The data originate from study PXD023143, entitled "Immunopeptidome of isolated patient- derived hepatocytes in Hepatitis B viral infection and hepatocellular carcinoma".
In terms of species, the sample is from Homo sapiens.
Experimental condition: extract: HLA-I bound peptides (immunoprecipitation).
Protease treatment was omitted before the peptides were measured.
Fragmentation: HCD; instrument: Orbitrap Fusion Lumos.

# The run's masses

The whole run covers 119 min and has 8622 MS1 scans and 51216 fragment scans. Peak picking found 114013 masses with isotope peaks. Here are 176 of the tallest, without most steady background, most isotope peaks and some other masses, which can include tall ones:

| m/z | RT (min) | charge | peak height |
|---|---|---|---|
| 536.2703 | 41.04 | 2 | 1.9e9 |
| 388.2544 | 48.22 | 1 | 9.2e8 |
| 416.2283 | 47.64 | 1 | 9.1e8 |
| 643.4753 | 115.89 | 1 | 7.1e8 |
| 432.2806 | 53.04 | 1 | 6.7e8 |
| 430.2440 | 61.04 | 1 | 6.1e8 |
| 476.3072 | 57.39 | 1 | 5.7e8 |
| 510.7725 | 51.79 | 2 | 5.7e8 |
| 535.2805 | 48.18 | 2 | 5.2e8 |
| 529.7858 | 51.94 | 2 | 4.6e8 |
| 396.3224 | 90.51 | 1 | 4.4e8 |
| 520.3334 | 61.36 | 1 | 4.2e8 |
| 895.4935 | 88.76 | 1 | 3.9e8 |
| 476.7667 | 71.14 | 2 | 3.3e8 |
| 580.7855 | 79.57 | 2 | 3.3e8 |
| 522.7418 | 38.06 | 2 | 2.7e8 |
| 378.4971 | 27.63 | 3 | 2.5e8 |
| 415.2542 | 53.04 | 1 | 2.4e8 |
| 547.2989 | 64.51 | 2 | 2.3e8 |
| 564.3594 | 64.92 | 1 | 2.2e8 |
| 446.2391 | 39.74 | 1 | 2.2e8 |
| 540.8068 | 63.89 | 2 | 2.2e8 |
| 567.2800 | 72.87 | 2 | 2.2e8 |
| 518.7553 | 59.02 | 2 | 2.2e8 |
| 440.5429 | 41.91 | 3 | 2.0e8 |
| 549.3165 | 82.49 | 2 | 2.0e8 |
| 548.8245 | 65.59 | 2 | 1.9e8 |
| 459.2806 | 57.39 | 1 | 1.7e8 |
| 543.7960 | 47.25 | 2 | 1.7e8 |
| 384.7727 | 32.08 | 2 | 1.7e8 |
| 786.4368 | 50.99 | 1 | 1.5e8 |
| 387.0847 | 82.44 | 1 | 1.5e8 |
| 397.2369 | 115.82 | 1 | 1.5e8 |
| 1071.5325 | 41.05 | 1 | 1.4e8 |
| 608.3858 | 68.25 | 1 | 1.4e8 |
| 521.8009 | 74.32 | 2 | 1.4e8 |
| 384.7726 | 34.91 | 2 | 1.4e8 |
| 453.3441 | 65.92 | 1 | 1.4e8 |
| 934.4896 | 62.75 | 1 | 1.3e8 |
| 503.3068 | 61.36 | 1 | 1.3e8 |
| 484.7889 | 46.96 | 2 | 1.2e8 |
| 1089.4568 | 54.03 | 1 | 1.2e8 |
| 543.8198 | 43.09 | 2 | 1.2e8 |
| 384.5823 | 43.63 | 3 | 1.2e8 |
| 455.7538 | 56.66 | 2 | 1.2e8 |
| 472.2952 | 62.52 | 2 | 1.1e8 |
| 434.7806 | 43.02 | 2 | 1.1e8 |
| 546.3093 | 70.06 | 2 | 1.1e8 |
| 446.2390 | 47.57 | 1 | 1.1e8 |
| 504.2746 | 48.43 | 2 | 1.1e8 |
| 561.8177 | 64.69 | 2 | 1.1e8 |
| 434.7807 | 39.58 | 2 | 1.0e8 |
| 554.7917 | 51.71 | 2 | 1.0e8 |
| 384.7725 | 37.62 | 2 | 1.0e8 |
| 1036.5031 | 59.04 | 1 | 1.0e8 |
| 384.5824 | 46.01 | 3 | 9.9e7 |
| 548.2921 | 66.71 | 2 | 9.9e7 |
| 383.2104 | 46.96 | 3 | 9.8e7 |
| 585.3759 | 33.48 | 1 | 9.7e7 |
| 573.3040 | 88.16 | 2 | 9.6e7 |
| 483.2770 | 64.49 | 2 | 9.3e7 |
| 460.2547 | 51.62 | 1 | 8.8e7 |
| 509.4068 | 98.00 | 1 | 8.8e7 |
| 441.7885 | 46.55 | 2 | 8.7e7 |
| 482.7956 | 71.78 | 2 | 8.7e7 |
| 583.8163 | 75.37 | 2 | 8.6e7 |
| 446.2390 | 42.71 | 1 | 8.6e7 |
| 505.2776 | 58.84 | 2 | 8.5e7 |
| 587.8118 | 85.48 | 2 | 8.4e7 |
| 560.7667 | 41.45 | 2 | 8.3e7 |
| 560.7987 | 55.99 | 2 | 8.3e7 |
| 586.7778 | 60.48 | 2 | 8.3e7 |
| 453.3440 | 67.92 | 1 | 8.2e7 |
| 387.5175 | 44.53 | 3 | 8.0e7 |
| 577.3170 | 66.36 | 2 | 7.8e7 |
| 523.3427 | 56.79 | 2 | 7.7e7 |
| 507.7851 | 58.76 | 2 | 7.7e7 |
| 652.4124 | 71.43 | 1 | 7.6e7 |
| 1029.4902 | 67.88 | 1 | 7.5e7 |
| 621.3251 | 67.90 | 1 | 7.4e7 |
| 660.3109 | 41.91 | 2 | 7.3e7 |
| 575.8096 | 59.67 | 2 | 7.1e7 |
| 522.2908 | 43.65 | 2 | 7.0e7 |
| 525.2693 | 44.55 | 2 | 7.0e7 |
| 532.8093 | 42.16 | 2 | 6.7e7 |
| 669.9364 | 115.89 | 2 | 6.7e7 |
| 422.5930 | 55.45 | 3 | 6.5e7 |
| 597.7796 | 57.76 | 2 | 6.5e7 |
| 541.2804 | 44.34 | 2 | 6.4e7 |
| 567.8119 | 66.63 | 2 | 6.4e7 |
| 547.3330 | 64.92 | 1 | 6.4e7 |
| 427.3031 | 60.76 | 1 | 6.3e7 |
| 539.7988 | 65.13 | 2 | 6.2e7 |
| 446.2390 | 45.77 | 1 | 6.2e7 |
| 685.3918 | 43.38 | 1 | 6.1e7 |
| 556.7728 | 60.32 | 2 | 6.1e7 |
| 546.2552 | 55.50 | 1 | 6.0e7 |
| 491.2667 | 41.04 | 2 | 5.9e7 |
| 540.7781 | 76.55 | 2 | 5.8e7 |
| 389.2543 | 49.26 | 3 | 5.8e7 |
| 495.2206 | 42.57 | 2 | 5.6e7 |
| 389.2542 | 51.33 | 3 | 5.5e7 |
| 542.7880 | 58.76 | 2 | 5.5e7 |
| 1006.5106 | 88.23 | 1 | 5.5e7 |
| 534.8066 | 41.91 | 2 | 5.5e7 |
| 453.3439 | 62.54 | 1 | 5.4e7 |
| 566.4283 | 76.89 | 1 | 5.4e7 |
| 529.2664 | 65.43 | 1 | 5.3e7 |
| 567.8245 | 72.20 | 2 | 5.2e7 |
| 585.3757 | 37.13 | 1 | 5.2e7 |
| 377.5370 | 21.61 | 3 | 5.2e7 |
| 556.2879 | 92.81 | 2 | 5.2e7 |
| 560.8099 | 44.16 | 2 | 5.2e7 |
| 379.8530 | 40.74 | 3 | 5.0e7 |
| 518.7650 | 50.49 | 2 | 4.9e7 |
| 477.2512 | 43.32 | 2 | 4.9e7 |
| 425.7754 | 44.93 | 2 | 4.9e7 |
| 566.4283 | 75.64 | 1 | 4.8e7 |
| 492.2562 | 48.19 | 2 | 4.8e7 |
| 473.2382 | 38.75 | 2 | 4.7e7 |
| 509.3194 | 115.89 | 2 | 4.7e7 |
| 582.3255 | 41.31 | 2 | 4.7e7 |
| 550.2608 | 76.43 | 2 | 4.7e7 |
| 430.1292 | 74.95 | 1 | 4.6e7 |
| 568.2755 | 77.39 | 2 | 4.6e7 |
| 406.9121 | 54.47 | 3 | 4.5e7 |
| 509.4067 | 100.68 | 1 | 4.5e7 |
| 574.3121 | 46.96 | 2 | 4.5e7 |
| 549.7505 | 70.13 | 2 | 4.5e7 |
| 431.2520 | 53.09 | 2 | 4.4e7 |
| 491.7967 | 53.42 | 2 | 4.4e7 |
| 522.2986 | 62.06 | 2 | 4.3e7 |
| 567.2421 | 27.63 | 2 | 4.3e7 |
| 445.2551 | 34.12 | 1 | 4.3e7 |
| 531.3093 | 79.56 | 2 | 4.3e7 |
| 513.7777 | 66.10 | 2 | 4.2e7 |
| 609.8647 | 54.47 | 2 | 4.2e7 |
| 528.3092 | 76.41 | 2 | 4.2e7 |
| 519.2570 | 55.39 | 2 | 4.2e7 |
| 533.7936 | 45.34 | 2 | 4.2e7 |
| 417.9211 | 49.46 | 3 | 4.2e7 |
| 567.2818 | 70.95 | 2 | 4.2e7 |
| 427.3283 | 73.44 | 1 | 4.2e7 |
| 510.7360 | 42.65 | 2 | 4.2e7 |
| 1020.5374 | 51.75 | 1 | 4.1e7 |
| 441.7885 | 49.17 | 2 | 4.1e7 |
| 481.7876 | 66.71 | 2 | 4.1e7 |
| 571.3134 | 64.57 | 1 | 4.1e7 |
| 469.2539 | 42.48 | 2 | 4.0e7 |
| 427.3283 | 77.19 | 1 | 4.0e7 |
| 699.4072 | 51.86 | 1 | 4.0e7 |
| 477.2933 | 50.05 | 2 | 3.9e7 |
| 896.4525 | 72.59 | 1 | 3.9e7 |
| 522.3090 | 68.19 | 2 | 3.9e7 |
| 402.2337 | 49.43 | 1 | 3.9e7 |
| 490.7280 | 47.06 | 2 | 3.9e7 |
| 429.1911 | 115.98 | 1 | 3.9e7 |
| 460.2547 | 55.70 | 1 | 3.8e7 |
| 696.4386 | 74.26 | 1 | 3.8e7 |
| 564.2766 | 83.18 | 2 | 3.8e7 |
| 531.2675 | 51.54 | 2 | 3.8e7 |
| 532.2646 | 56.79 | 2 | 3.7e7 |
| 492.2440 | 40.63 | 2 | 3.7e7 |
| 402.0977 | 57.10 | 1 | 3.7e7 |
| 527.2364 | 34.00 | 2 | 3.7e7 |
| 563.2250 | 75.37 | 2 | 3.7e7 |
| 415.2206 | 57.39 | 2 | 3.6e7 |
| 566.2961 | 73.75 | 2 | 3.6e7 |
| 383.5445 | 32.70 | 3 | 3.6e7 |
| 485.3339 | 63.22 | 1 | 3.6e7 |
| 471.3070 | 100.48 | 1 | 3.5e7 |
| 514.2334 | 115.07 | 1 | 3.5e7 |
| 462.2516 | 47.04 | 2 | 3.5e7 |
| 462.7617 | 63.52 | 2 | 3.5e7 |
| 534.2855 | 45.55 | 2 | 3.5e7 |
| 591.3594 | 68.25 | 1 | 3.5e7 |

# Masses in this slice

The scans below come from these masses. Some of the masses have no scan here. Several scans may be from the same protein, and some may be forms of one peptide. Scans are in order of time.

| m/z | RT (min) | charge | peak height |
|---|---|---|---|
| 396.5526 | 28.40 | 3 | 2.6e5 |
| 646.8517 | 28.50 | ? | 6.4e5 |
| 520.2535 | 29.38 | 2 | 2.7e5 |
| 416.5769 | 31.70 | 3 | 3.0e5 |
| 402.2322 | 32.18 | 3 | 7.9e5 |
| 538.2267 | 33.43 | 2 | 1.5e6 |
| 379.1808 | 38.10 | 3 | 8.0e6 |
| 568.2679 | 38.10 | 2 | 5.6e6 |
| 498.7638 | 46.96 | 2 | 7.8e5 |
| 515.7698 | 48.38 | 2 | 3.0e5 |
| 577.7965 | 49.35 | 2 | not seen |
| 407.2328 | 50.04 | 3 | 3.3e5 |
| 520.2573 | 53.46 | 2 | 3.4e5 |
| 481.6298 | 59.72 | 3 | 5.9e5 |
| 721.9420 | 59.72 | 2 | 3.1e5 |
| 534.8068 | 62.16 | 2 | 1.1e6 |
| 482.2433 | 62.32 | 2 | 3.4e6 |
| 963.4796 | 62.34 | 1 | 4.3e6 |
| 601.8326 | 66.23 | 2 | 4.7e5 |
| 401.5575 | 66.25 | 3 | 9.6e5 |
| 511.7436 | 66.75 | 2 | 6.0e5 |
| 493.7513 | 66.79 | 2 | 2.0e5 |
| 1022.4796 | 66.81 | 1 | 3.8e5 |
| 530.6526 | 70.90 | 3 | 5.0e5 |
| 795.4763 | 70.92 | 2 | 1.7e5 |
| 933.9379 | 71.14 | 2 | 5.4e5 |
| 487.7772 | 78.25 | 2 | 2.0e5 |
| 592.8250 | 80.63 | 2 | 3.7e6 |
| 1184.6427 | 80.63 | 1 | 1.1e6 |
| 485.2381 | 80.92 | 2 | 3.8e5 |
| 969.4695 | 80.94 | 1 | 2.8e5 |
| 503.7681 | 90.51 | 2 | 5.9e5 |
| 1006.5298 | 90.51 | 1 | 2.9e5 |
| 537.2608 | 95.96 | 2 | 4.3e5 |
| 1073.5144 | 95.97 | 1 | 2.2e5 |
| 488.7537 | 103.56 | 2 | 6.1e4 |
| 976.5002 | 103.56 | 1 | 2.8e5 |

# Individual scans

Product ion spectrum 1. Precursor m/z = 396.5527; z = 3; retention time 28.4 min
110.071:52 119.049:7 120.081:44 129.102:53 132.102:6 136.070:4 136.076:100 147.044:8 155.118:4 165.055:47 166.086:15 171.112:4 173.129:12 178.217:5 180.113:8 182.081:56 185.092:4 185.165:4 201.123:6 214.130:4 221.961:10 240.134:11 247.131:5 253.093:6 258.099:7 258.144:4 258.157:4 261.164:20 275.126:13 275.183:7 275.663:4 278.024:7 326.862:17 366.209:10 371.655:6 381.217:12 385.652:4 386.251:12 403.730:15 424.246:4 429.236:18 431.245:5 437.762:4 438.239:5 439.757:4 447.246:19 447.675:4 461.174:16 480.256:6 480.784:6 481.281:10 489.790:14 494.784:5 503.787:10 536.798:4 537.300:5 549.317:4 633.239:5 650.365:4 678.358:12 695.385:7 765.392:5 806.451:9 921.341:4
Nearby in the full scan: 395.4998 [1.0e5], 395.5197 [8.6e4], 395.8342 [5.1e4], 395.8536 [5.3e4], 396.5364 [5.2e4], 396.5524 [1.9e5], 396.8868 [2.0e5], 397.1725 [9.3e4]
Rank 1: RTKYEKSLY - 0.99
Assignments: 136.076 Imm-Y | 182.081 y1 | 447.246 b7^2 | 403.730 b6^2 | 678.358 b5 | 386.251 b3 | 503.787 b8^2 | 806.451 b6 | 494.784 b8-H2O^2 | 438.239 b7-H2O^2 | 258.157 b2 | 549.317 b4 | 650.365 a5

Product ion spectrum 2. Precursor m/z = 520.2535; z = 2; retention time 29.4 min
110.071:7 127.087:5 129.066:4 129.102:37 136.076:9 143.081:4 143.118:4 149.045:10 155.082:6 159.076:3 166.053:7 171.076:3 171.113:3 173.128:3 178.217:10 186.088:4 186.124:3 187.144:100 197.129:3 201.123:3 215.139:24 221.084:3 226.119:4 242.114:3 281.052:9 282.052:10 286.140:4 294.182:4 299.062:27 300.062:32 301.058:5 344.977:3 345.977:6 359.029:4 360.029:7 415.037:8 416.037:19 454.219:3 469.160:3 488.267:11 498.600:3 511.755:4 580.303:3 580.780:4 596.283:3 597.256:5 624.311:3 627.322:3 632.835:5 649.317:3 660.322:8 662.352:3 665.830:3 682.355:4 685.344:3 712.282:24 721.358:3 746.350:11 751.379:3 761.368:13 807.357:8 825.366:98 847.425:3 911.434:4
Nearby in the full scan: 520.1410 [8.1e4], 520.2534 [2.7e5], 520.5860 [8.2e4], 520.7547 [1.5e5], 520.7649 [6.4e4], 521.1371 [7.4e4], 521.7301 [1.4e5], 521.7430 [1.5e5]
Rank 1: TIIDKSSEM(ox) - 0.99
Assignments: 187.144 a2 | 825.366 y7 | 215.139 b2 | 712.282 y6 | 761.368 y7-CH4SO | 807.357 y7-H2O | 166.053 y1 | 597.256 y5 | 469.160 y4 | 197.129 b2-H2O

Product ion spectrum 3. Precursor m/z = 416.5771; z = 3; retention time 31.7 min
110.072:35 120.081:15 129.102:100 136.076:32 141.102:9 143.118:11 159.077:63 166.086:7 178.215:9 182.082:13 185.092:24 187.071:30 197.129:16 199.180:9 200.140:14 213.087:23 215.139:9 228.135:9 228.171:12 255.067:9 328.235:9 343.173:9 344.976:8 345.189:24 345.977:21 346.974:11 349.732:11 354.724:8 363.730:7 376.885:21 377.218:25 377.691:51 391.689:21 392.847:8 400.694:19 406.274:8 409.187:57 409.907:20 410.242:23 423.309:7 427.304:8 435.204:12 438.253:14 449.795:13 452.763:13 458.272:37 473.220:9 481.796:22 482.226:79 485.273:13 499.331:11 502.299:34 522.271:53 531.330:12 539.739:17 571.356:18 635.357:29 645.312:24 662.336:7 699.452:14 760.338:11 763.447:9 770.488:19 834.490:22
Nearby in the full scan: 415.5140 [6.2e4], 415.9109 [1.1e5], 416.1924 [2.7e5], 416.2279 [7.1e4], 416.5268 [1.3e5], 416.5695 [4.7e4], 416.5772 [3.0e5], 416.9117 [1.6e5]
Rank 1: DAVKAKLISRM(ox) - 0.99
Assignments: 159.077 a2 | 409.187 y3 | 522.271 y4 | 458.272 y4-CH4SO | 187.071 b2 | 635.357 y5 | 345.189 y3-CH4SO | 481.796 y8^2 | 834.490 y7 | 770.488 y7-CH4SO | 571.356 y5-CH4SO | 699.452 y6-CH4SO | 449.795 y8-CH4SO^2 | 485.273 b5 | 531.330 y9^2 | 499.331 y9-CH4SO^2 | 328.235 KAK internal | 763.447 y6 | 354.724 b7-H2O^2 | 427.304 VKAK internal | 363.730 b7^2

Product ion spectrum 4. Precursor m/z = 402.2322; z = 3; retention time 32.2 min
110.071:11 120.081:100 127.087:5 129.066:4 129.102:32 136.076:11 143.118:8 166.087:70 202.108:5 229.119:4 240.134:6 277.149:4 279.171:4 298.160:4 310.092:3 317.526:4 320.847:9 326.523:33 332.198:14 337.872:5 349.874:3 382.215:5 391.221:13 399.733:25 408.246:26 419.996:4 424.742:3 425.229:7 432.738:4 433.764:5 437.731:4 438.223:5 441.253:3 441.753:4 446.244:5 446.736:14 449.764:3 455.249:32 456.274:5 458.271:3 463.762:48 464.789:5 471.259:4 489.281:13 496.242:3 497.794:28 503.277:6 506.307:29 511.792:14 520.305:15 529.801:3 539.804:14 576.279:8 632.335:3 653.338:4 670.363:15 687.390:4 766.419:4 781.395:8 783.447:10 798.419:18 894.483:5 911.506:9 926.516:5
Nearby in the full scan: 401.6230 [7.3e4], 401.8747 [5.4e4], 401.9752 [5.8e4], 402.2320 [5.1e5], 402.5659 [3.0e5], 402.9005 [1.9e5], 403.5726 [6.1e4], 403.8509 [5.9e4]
Rank 1: KQKREQQLF - 0.90
Assignments: 120.081 b2-H2O^2 | 166.087 y1 | 463.762 b7^2 | 455.249 b7-NH3^2 | 399.733 b6^2 | 520.305 b8^2 | 511.792 b8-NH3^2 | 391.221 b6-NH3^2 | 240.134 b2-NH3 | 926.516 b7 | 279.171 y2

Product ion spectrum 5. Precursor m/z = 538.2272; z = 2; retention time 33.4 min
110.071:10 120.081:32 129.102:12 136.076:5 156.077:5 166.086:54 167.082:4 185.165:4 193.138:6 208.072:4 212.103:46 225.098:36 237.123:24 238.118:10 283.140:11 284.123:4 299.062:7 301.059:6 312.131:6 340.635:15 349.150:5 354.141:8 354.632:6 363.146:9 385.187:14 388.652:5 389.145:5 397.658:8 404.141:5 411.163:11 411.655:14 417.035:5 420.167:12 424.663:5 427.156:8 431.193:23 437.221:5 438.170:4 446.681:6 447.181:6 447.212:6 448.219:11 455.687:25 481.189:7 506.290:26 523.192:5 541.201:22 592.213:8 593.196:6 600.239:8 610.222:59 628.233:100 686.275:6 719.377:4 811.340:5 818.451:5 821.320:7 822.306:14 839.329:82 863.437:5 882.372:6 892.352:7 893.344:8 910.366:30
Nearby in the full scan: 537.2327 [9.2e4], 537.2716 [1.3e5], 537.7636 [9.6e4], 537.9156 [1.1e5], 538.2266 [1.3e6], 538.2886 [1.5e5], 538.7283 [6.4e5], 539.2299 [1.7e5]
Rank 1: SHSDNSPNAF - 0.99
Assignments: 628.233 b6 | 839.329 b8 | 610.222 b6-H2O | 166.086 y1 | 212.103 PN internal | 225.098 b2 | 120.081 Imm-F | 910.366 b9 | 455.687 b9^2 | 237.123 y2 | 431.193 y4-NH3 | 541.201 b5 | 411.655 b8-NH3^2 | 822.306 b8-NH3 | 420.167 b8^2 | 283.140 PNA internal | 448.219 y4 | 411.163 b8-H2O^2 | 110.071 Imm-H | 363.146 b7^2 | 354.141 b7-H2O^2 | 893.344 b9-NH3 | 600.239 a6 | 427.156 b4 | 821.320 b8-H2O | 892.352 b9-H2O | 447.181 b9-H2O^2 iso1 | 354.632 b7-NH3^2 | 446.681 b9-H2O^2 | 312.131 b3 | 882.372 a9 | 404.141 SDNS internal | 523.192 b5-H2O

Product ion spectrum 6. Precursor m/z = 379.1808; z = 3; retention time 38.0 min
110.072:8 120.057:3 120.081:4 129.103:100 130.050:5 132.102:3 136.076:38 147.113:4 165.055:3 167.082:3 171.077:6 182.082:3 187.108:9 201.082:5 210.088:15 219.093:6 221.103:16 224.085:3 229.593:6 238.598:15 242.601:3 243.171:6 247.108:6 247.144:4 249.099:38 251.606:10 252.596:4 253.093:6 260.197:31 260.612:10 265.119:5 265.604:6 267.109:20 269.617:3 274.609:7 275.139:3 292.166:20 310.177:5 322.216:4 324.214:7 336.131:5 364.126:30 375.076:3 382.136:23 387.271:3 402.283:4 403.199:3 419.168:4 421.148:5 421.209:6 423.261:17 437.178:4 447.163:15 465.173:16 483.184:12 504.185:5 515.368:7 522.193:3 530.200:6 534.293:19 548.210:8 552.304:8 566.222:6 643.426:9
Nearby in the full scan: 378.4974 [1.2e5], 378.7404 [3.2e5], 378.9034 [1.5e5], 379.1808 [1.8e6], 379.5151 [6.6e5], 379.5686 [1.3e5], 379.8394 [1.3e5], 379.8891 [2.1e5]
Rank 1: EHDTTEYKL - 0.99
Assignments: 136.076 Imm-Y | 249.099 b2-H2O | 260.197 y2 | 364.126 b3-H2O | 382.136 b3 | 292.166 YK internal | 267.109 b2 | 534.293 y4-H2O | 423.261 y3 | 465.173 b4-H2O | 483.184 b4 | 110.072 Imm-H | 552.304 y4 | 421.209 EYK internal | 243.171 y2-NH3 | 566.222 b5-H2O | 253.093 HD internal | 132.102 y1 | 403.199 EYK-H2O internal

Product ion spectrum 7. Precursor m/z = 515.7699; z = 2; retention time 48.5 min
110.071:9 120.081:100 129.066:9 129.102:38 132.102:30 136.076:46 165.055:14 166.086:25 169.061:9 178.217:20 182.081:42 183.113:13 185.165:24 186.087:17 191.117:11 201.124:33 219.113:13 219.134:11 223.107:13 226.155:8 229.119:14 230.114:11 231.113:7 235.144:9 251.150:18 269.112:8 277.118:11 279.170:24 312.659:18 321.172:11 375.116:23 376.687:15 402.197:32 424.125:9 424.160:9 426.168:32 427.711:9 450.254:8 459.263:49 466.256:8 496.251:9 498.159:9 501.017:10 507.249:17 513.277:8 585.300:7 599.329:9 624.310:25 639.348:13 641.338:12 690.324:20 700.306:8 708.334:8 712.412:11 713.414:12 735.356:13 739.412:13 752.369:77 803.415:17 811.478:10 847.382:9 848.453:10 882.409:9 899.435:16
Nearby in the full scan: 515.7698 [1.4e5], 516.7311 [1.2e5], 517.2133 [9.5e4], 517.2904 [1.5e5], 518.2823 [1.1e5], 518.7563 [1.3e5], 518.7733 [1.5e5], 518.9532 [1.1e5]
Rank 1: IHSTGQQFI - 0.98
Assignments: 120.081 Imm-F | 752.369 b7 | 132.102 y1 | 624.310 b6 | 279.170 y2 | 251.150 b2 | 312.659 b6^2 | 899.435 b8 | 376.687 b7^2 | 110.071 Imm-H | 882.409 b8-NH3 | 496.251 b5

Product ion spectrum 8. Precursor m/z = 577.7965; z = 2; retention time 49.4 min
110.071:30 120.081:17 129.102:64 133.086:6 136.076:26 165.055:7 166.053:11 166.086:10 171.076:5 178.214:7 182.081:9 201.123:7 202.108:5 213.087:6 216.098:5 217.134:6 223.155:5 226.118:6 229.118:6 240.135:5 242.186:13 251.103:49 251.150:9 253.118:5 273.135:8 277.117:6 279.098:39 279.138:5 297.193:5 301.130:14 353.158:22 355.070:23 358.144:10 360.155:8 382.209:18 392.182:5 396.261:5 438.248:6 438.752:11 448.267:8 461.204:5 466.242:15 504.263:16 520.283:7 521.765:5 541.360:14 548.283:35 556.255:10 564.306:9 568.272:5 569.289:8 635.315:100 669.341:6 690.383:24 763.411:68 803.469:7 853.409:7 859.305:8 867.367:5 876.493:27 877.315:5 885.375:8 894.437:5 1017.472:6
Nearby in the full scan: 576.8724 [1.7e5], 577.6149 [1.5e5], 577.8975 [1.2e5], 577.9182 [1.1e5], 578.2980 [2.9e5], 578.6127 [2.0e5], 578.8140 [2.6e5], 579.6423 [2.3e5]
Rank 1: DYLKSPERF - 0.99
Assignments: 635.315 y5 | 763.411 y6 | 251.103 a2 | 279.098 b2 | 548.283 y4 | 876.493 y7 | 136.076 Imm-Y | 382.209 y6^2 | 120.081 Imm-F | 242.186 LK internal | 438.752 y7^2 | 166.086 y1 | 392.182 b3

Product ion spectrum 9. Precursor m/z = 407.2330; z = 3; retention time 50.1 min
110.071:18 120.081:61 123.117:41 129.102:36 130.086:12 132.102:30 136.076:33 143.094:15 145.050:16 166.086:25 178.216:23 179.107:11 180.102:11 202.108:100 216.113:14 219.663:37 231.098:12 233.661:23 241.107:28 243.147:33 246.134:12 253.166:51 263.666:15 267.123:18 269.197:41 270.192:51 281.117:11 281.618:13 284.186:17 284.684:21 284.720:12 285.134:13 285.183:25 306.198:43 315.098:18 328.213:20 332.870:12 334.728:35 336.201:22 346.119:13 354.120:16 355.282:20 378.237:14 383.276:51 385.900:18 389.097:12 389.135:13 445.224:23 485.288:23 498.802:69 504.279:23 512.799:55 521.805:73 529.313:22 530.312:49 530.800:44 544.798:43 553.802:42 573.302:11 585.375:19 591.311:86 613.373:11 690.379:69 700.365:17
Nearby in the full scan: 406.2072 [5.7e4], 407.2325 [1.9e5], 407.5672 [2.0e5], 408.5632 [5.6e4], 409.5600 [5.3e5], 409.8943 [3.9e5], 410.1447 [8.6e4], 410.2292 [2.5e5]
Rank 1: IRIM(ox)VSRSEL - 0.90; IRIM(ox)VSRSEI - 0.10
These differ only by I and L, which have the same mass.
Assignments (top candidate): 591.311 y5 | 521.805 y9-CH4SO^2 | 690.379 y6 | 253.166 b2-NH3 | 383.276 b3 | 270.192 b2 | 530.312 b4 | 544.798 b9^2 | 553.802 y9^2 | 132.102 y1 | 504.279 y4 | 355.282 a3 | 385.900 p-CH4SO^3 | 573.302 y5-H2O

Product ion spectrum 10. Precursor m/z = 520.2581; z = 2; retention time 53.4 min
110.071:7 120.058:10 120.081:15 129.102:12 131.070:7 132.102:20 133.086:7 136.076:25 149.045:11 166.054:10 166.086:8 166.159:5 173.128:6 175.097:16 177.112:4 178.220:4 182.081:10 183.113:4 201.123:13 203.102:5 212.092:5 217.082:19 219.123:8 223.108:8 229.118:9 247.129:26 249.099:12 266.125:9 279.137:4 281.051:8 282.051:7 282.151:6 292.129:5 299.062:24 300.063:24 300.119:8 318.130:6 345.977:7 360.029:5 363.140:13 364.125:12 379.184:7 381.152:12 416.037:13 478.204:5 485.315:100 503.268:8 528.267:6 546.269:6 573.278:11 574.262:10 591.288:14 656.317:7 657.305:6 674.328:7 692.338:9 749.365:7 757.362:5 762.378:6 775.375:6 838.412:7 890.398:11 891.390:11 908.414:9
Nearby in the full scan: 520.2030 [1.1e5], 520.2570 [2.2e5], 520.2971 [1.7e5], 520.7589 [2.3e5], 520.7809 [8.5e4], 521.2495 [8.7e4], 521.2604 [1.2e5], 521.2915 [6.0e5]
Rank 1: QHDPLTTDL - 0.99
Assignments: 247.129 y2 | 132.102 y1 | 591.288 b5 | 363.140 b3-H2O | 381.152 b3 | 364.125 b3-NH3 | 249.099 b2-NH3 | 890.398 b8-H2O | 573.278 b5-H2O | 891.390 b8-NH3 | 574.262 b5-NH3 | 908.414 b8 | 692.338 b6 | 229.118 y2-H2O | 266.125 b2 | 300.119 TTD-H2O internal | 674.328 b6-H2O | 110.071 Imm-H | 318.130 TTD internal | 528.267 PLTTD internal | 775.375 b7-H2O | 478.204 b4

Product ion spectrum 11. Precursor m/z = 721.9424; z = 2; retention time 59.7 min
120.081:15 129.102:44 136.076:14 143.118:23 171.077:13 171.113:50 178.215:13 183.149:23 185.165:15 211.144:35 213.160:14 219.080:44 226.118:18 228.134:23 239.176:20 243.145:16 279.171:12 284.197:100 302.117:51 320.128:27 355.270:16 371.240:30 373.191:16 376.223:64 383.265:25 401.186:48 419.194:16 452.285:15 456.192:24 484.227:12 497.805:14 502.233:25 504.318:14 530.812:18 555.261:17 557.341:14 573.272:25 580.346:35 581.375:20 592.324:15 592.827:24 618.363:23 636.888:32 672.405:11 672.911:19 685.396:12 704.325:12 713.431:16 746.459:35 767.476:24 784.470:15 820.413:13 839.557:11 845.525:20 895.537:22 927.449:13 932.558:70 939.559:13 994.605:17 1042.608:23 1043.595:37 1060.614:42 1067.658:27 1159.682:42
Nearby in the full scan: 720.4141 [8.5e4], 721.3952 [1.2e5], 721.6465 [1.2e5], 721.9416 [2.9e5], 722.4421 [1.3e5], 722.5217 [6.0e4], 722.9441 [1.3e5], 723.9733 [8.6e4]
Rank 1: VAIVQSVKNKPLF - 0.99
Assignments: 284.197 b3 | 932.558 y8 | 376.223 y3 | 171.113 b2 | 1060.614 y9 | 1159.682 y10 | 1043.595 y9-NH3 | 211.144 PL internal | 580.346 y10^2 | 746.459 y6 | 636.888 y11^2 | 371.240 KNK internal | 1067.658 b10 | 383.265 b4 | 143.118 a2 | 1042.608 y9-H2O | 183.149 PL-CO internal | 228.134 VQ internal | 618.363 y5 | 845.525 y7 | 530.812 y9^2 | 355.270 a4 | 243.145 KN internal | 713.431 p-NH3^2 | 185.165 IV-CO internal | 120.081 Imm-F | 504.318 y4 | 213.160 IV internal | 939.559 b9 | 279.171 y2 | 672.405 y12^2

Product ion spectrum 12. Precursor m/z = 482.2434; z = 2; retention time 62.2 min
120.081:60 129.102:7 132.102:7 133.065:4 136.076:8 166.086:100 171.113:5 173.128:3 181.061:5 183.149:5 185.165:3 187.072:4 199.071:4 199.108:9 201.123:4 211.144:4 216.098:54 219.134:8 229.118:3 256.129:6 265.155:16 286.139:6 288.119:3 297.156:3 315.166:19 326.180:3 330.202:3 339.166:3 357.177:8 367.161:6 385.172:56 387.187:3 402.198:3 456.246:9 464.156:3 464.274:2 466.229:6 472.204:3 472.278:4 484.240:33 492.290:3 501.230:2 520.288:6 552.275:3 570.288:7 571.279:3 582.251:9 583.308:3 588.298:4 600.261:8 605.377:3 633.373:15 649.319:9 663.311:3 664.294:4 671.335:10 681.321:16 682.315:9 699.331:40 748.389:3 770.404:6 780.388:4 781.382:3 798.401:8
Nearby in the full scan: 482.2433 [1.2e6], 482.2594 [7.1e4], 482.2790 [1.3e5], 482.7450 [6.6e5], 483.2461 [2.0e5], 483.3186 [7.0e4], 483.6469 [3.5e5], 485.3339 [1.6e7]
Rank 1: SQVPTGEVF - 0.98
Assignments: 166.086 y1 | 120.081 Imm-F | 385.172 PTGE internal | 216.098 b2 | 699.331 b7 | 484.240 PTGEV internal | 315.166 b3 | 265.155 y2 | 681.321 b7-H2O | 671.335 a7 | 649.319 y6 | 199.108 PT internal | 798.401 b8 | 570.288 b6 | 256.129 PTG internal | 770.404 a8 | 286.139 GEV internal | 171.113 PT-CO internal | 201.123 EV-CO internal | 199.071 b2-NH3 | 187.072 GE internal | 780.388 b8-H2O | 288.119 TGE internal | 387.187 TGEV internal | 748.389 y7 | 297.156 b3-H2O | 229.118 EV internal

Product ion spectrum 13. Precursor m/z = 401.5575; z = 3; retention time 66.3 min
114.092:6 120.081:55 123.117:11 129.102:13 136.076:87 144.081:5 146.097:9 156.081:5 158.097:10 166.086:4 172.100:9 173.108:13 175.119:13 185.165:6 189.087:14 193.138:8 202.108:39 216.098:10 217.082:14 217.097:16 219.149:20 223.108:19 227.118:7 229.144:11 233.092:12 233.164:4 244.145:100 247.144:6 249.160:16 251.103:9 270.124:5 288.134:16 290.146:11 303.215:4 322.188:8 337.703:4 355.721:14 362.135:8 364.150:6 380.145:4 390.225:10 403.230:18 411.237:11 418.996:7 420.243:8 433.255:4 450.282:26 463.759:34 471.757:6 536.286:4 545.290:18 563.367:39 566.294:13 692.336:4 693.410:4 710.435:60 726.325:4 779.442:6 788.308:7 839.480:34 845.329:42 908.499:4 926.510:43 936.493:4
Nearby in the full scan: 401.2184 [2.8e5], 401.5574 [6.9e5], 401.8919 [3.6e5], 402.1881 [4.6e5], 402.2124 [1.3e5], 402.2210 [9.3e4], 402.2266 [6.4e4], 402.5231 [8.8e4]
Rank 1: IYSEFLKRF - 0.99
Assignments: 136.076 Imm-Y | 710.435 y5 | 120.081 Imm-F | 926.510 y7 | 563.367 y4 | 463.759 y7^2 | 839.480 y6 | 450.282 y3 | 223.108 YS-CO internal | 545.290 y8^2 | 249.160 a2 | 189.087 SE-CO internal | 217.082 SE internal | 355.721 y5^2 | 233.092 YS-H2O internal | 411.237 y6-H2O^2 | 251.103 YS internal | 420.243 y6^2 | 322.188 y2 | 362.135 YSE-H2O internal | 364.150 SEF internal | 536.286 y8-H2O^2 | 908.499 y7-H2O | 433.255 y3-NH3 | 380.145 YSE internal | 693.410 y5-NH3 | 166.086 y1

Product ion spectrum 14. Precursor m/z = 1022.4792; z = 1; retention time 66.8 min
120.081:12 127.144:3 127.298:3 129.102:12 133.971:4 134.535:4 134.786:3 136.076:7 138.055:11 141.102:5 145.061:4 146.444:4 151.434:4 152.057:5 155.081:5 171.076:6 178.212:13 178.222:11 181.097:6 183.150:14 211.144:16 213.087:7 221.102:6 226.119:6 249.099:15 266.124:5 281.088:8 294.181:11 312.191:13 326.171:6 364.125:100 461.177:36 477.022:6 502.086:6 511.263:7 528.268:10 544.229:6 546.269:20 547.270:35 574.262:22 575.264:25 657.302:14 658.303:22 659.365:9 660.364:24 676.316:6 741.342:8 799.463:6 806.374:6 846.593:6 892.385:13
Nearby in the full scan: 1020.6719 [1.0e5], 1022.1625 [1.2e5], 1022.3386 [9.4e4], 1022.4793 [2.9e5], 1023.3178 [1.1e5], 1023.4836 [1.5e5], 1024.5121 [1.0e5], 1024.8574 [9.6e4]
Relative to scan 10, the neutral mass is about 17.03 Da lighter. Shifted by that mass: scan 10's b2 to 249.099, b3 to 364.125, b4 to 461.177, b5 to 574.262.
Rank 1: (pyro)-QHDPLTTDL - 0.98
Assignments: 364.125 b3 | 461.177 b4 | 574.262 b5 | 546.269 a5 | 249.099 b2 | 657.302 b6-H2O | 312.191 PLT internal | 294.181 PLT-H2O internal | 528.268 PLTTD internal | 659.365 y6 | 326.171 DPL internal | 221.102 a2

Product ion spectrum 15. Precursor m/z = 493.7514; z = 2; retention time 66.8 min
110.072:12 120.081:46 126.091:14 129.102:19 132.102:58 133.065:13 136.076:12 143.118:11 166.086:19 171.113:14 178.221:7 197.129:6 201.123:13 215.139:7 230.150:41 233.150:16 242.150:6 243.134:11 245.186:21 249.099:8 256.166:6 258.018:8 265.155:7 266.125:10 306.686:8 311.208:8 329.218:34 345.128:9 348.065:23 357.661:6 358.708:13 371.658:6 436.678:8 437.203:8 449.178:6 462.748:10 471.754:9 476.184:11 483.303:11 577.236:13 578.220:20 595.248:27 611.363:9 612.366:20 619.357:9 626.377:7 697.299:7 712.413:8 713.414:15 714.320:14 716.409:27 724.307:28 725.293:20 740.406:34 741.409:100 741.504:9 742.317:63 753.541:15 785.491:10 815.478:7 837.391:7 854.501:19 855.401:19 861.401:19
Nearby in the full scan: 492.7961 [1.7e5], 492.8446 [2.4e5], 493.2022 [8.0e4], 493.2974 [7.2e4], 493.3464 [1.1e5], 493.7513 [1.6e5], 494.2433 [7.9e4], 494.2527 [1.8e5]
Rank 1: QHAEEFLI - 0.95
Assignments: 742.317 b6 | 132.102 y1 | 120.081 Imm-F | 724.307 b6-H2O | 595.248 b5 | 245.186 y2 | 725.293 b6-NH3 | 578.220 b5-NH3 | 855.401 b7 | 714.320 a6 | 577.236 b5-H2O | 110.072 Imm-H | 266.125 b2 | 249.099 b2-NH3 | 837.391 b7-H2O | 371.658 b6^2 | 449.178 b4-NH3

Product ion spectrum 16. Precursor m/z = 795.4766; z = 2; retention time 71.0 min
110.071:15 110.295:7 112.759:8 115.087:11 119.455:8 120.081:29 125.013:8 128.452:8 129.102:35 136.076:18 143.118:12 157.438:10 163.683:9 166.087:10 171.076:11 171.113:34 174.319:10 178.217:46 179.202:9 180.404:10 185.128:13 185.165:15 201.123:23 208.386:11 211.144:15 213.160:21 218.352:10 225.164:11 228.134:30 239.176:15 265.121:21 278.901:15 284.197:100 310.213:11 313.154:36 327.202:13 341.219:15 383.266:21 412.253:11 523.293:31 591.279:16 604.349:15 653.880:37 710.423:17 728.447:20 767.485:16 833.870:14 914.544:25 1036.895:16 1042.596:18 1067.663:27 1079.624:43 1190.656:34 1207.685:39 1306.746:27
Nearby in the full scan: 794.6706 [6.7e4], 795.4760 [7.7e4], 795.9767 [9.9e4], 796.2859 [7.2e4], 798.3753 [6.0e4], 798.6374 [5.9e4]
Compared with scan 11, the neutral mass is about 147.07 Da heavier. The peaks in common include that scan's b2, b3, b4 and b10. Shifted by that mass, divided by the ion's charge: that scan's y3 to 523.293 (y4 here), y8 to 1079.624 (y9 here), y9 to 1207.685 (y10 here), y9^2 to 604.349 (y10^2 here), y10 to 1306.746 (y11 here).
Rank 1: VAIVQSVKNKPLFF - 0.99
Assignments: 284.197 b3 | 1079.624 y9 | 1207.685 y10 | 653.880 y11^2 | 313.154 y2 | 171.113 b2 | 1190.656 y10-NH3 | 523.293 y4 | 228.134 VQ internal | 120.081 Imm-F | 1306.746 y11 | 1067.663 b10 | 213.160 IV internal | 383.266 b4 | 710.423 y12^2 | 185.165 IV-CO internal | 604.349 y10^2 | 341.219 IVQ internal | 211.144 PL internal | 185.128 AI internal | 143.118 a2 | 412.253 AIVQ internal | 166.087 y1

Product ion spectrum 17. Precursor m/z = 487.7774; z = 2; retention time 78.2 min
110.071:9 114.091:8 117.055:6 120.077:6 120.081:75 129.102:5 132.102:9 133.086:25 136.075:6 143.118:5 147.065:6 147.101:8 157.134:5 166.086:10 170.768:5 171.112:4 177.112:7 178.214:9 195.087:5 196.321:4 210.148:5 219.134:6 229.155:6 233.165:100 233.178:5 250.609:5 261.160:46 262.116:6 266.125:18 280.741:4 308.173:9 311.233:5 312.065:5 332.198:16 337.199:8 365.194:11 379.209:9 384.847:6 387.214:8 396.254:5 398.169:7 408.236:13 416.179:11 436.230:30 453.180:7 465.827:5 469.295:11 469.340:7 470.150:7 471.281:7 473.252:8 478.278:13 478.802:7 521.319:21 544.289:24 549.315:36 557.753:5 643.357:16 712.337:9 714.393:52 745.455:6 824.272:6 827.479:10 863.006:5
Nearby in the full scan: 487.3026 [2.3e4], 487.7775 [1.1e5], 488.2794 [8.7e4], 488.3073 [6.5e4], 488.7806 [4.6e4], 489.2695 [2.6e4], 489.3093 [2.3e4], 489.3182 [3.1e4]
Rank 1: FLAVAGHIF - 0.99
Assignments: 233.165 a2 | 120.081 Imm-F | 714.393 y7 | 261.160 b2 | 544.289 y5 | 266.125 AGH internal | 643.357 y6 | 332.198 b3 | 365.194 VAGH internal | 166.086 y1 | 827.479 y8 | 379.209 AGHI internal | 110.071 Imm-H | 308.173 GHI internal | 473.252 y4 | 195.087 GH internal | 143.118 AV-CO internal | 171.112 AV internal

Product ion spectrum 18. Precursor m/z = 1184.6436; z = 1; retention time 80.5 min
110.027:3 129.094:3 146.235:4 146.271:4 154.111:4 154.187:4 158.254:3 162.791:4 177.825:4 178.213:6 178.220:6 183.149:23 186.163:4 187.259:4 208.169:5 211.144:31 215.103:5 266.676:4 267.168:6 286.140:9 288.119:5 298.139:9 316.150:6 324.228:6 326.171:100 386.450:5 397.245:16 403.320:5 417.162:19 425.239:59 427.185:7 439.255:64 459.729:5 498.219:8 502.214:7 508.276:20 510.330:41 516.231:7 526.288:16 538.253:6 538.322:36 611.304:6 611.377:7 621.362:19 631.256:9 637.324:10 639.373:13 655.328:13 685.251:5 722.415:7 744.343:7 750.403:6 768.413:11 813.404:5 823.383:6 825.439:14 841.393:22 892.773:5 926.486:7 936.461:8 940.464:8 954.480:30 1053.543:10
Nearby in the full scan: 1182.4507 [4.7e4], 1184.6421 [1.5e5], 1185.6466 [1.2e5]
Rank 1: LPIDVTEGEVI - 0.99
Assignments: 326.171 PID internal | 439.255 b4 | 425.239 PIDV internal | 510.330 a5 | 538.322 b5 | 211.144 b2 | 954.480 b9 | 183.149 a2 | 621.362 b6-H2O | 417.162 TEGE internal | 526.288 PIDVT internal | 825.439 b8 | 655.328 PIDVTE internal | 639.373 b6 | 768.413 b7 | 1053.543 b10 | 298.139 DVT-H2O internal | 286.140 GEV internal | 936.461 b9-H2O | 926.486 a9 | 611.377 a6 | 324.228 b3 | 750.403 b7-H2O | 316.150 DVT internal | 288.119 TEG internal

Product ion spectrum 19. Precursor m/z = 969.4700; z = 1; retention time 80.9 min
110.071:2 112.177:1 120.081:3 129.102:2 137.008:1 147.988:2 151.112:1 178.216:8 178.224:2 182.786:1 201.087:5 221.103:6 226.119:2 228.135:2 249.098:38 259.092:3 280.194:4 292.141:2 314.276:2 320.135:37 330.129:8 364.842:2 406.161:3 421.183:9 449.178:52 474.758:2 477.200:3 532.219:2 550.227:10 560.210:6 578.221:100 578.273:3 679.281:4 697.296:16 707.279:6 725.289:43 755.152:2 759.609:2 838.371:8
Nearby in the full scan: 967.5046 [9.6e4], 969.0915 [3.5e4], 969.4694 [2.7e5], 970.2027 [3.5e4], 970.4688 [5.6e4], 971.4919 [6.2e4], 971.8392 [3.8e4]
Against scan 15, this peptide measures about 17.03 Da lighter. Shifted by that mass: that scan's b2 to 249.098, b5 to 578.221, b6 to 725.289, b7 to 838.371.
Rank 1: (pyro)-QHAEEFLI - 0.99
Assignments: 578.221 b5 | 449.178 b4 | 725.289 b6 | 249.098 b2 | 320.135 b3 | 697.296 a6 | 550.227 a5 | 421.183 a4 | 838.371 b7 | 330.129 AEE internal | 221.103 a2 | 707.279 b6-H2O | 560.210 b5-H2O | 201.087 AE internal | 477.200 AEEF internal | 406.161 EEF internal | 120.081 Imm-F | 259.092 EE internal | 292.141 a3 | 110.071 Imm-H

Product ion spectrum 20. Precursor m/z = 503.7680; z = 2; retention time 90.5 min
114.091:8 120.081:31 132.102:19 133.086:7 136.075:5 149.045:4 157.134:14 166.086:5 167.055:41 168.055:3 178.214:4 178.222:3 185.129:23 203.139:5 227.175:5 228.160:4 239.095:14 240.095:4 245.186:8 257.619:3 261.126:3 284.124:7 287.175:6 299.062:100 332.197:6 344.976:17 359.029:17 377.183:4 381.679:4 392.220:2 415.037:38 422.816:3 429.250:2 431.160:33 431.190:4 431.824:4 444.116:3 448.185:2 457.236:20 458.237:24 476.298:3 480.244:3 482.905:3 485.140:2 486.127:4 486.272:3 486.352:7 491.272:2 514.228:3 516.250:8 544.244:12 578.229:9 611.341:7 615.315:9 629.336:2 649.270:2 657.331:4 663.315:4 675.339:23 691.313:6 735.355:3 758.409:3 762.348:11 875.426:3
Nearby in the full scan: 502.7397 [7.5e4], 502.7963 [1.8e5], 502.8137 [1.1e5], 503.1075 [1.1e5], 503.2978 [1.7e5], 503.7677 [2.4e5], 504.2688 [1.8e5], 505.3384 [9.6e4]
Rank 1: LAFPGEM(ox)LL - 0.99
Assignments: 431.160 PGEM(ox) internal | 120.081 Imm-F | 675.339 y6 | 185.129 b2 | 132.102 y1 | 157.134 a2 | 544.244 PGEM(ox)L internal | 762.348 b7 | 615.315 b6 | 245.186 y2 | 114.091 y1-H2O | 611.341 y6-CH4SO | 284.124 PGE internal | 332.197 b3 | 227.175 y2-H2O | 657.331 y6-H2O | 431.190 FPGE internal | 875.426 b8 | 486.272 b5 | 758.409 y7-CH4SO | 392.220 y3 | 429.250 b4

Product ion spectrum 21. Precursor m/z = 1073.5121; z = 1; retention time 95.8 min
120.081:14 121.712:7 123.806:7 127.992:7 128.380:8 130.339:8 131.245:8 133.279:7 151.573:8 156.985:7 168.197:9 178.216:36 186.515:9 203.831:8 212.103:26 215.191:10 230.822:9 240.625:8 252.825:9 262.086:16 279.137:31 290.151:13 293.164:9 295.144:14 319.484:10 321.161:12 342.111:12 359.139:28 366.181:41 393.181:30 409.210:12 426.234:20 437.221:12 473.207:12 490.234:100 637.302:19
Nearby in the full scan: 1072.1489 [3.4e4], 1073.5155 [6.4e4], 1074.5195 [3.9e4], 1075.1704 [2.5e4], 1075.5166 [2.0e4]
Rank 1: FAFAFPNM(ox)L - 0.99
Assignments: 490.234 y4 | 366.181 b3 | 279.137 y2 | 393.181 y3 | 359.139 PNM(ox) internal | 212.103 PN internal | 426.234 y4-CH4SO | 637.302 y5 | 262.086 NM(ox) internal | 120.081 Imm-F | 290.151 AFA internal | 437.221 b4 | 473.207 y4-NH3

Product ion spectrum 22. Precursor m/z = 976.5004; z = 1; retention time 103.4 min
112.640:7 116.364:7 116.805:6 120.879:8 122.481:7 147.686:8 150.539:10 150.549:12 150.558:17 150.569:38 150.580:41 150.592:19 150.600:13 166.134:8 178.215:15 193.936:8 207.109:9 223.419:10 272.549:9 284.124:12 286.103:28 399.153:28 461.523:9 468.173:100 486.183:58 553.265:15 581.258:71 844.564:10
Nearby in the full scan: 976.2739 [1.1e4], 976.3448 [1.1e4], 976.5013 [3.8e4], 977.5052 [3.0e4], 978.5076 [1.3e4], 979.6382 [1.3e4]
Rank 1: (pyro)-QATDSILVF - 0.90
Assignments: 468.173 b5-H2O | 581.258 b6-H2O | 486.183 b5 | 399.153 b4 | 284.124 b3

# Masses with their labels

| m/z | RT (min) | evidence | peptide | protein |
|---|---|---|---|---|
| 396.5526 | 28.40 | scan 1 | RTKYEKSLY | ANXA6 |
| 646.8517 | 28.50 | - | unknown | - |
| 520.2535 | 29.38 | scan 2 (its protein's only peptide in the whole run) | TIIDKSSEM(ox) | OGDHL (rests on one peptide) |
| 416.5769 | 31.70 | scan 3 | DAVKAKLISRM(ox) | FKBP15 |
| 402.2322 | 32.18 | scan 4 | KQKREQQLF | KPNA6 |
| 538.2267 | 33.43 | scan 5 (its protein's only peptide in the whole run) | SHSDNSPNAF | SORBS2 (rests on one peptide) |
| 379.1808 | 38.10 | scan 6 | EHDTTEYKL | PTPN6 |
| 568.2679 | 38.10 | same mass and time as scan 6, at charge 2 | EHDTTEYKL | PTPN6 |
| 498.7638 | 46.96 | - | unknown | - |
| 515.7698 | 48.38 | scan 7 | IHSTGQQFI | DCAF11 |
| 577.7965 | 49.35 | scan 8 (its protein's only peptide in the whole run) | DYLKSPERF | SPG7 (rests on one peptide) |
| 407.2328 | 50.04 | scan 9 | IRIM(ox)VSRSEL | ANXA6 (or a close relative) |
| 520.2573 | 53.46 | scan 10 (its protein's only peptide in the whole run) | QHDPLTTDL | CXXC1 (rests on one peptide) |
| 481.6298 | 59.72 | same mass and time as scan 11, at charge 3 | VAIVQSVKNKPLF | ANXA6 |
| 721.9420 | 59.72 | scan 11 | VAIVQSVKNKPLF | ANXA6 |
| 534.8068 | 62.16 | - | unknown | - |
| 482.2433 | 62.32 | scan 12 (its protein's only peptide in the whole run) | SQVPTGEVF | CFHR1 (or a close relative) (rests on one peptide) |
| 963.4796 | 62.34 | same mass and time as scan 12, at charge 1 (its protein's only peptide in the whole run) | SQVPTGEVF | CFHR1 (or a close relative) (rests on one peptide) |
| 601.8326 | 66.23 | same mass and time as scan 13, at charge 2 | IYSEFLKRF | ALDH8A1 |
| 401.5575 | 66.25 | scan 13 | IYSEFLKRF | ALDH8A1 |
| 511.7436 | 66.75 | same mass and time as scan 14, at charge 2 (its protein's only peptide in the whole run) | (pyro)-QHDPLTTDL | CXXC1 (rests on one peptide) |
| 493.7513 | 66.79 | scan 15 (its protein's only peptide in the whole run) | QHAEEFLI | DKC1 (rests on one peptide) |
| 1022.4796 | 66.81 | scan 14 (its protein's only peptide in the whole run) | (pyro)-QHDPLTTDL | CXXC1 (rests on one peptide) |
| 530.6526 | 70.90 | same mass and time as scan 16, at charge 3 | VAIVQSVKNKPLFF | ANXA6 |
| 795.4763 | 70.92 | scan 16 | VAIVQSVKNKPLFF | ANXA6 |
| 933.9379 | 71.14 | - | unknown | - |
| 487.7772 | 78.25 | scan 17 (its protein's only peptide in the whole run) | FLAVAGHIF | BOK (rests on one peptide) |
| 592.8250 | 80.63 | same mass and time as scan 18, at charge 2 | LPIDVTEGEVI | PTBP1 |
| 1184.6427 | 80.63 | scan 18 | LPIDVTEGEVI | PTBP1 |
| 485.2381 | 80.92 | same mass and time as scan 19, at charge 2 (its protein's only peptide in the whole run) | (pyro)-QHAEEFLI | DKC1 (rests on one peptide) |
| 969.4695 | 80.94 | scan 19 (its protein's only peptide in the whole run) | (pyro)-QHAEEFLI | DKC1 (rests on one peptide) |
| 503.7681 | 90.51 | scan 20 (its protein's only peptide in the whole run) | LAFPGEM(ox)LL | SLC1A4 (rests on one peptide) |
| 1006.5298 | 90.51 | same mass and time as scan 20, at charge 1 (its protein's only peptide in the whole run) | LAFPGEM(ox)LL | SLC1A4 (rests on one peptide) |
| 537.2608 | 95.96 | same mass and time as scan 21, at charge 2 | FAFAFPNM(ox)L | SLC13A5 |
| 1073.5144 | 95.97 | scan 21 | FAFAFPNM(ox)L | SLC13A5 |
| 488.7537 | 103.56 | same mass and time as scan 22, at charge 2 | (pyro)-QATDSILVF | FKBP15 |
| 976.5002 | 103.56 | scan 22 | (pyro)-QATDSILVF | FKBP15 |

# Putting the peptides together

- Scans 1, 9, 11 and 16: 4 peptides of Annexin A6 (ANXA6, P08133). These scans cover residues 275-284, 294-302 and 591-604 of its 673 residues. 1 of the peptides could also come from a close relative.
- Scans 3 and 22: 2 peptides of FK506-binding protein 15 (FKBP15, Q5T1M5). These scans cover residues 274-282 and 358-368 of its 1219 residues.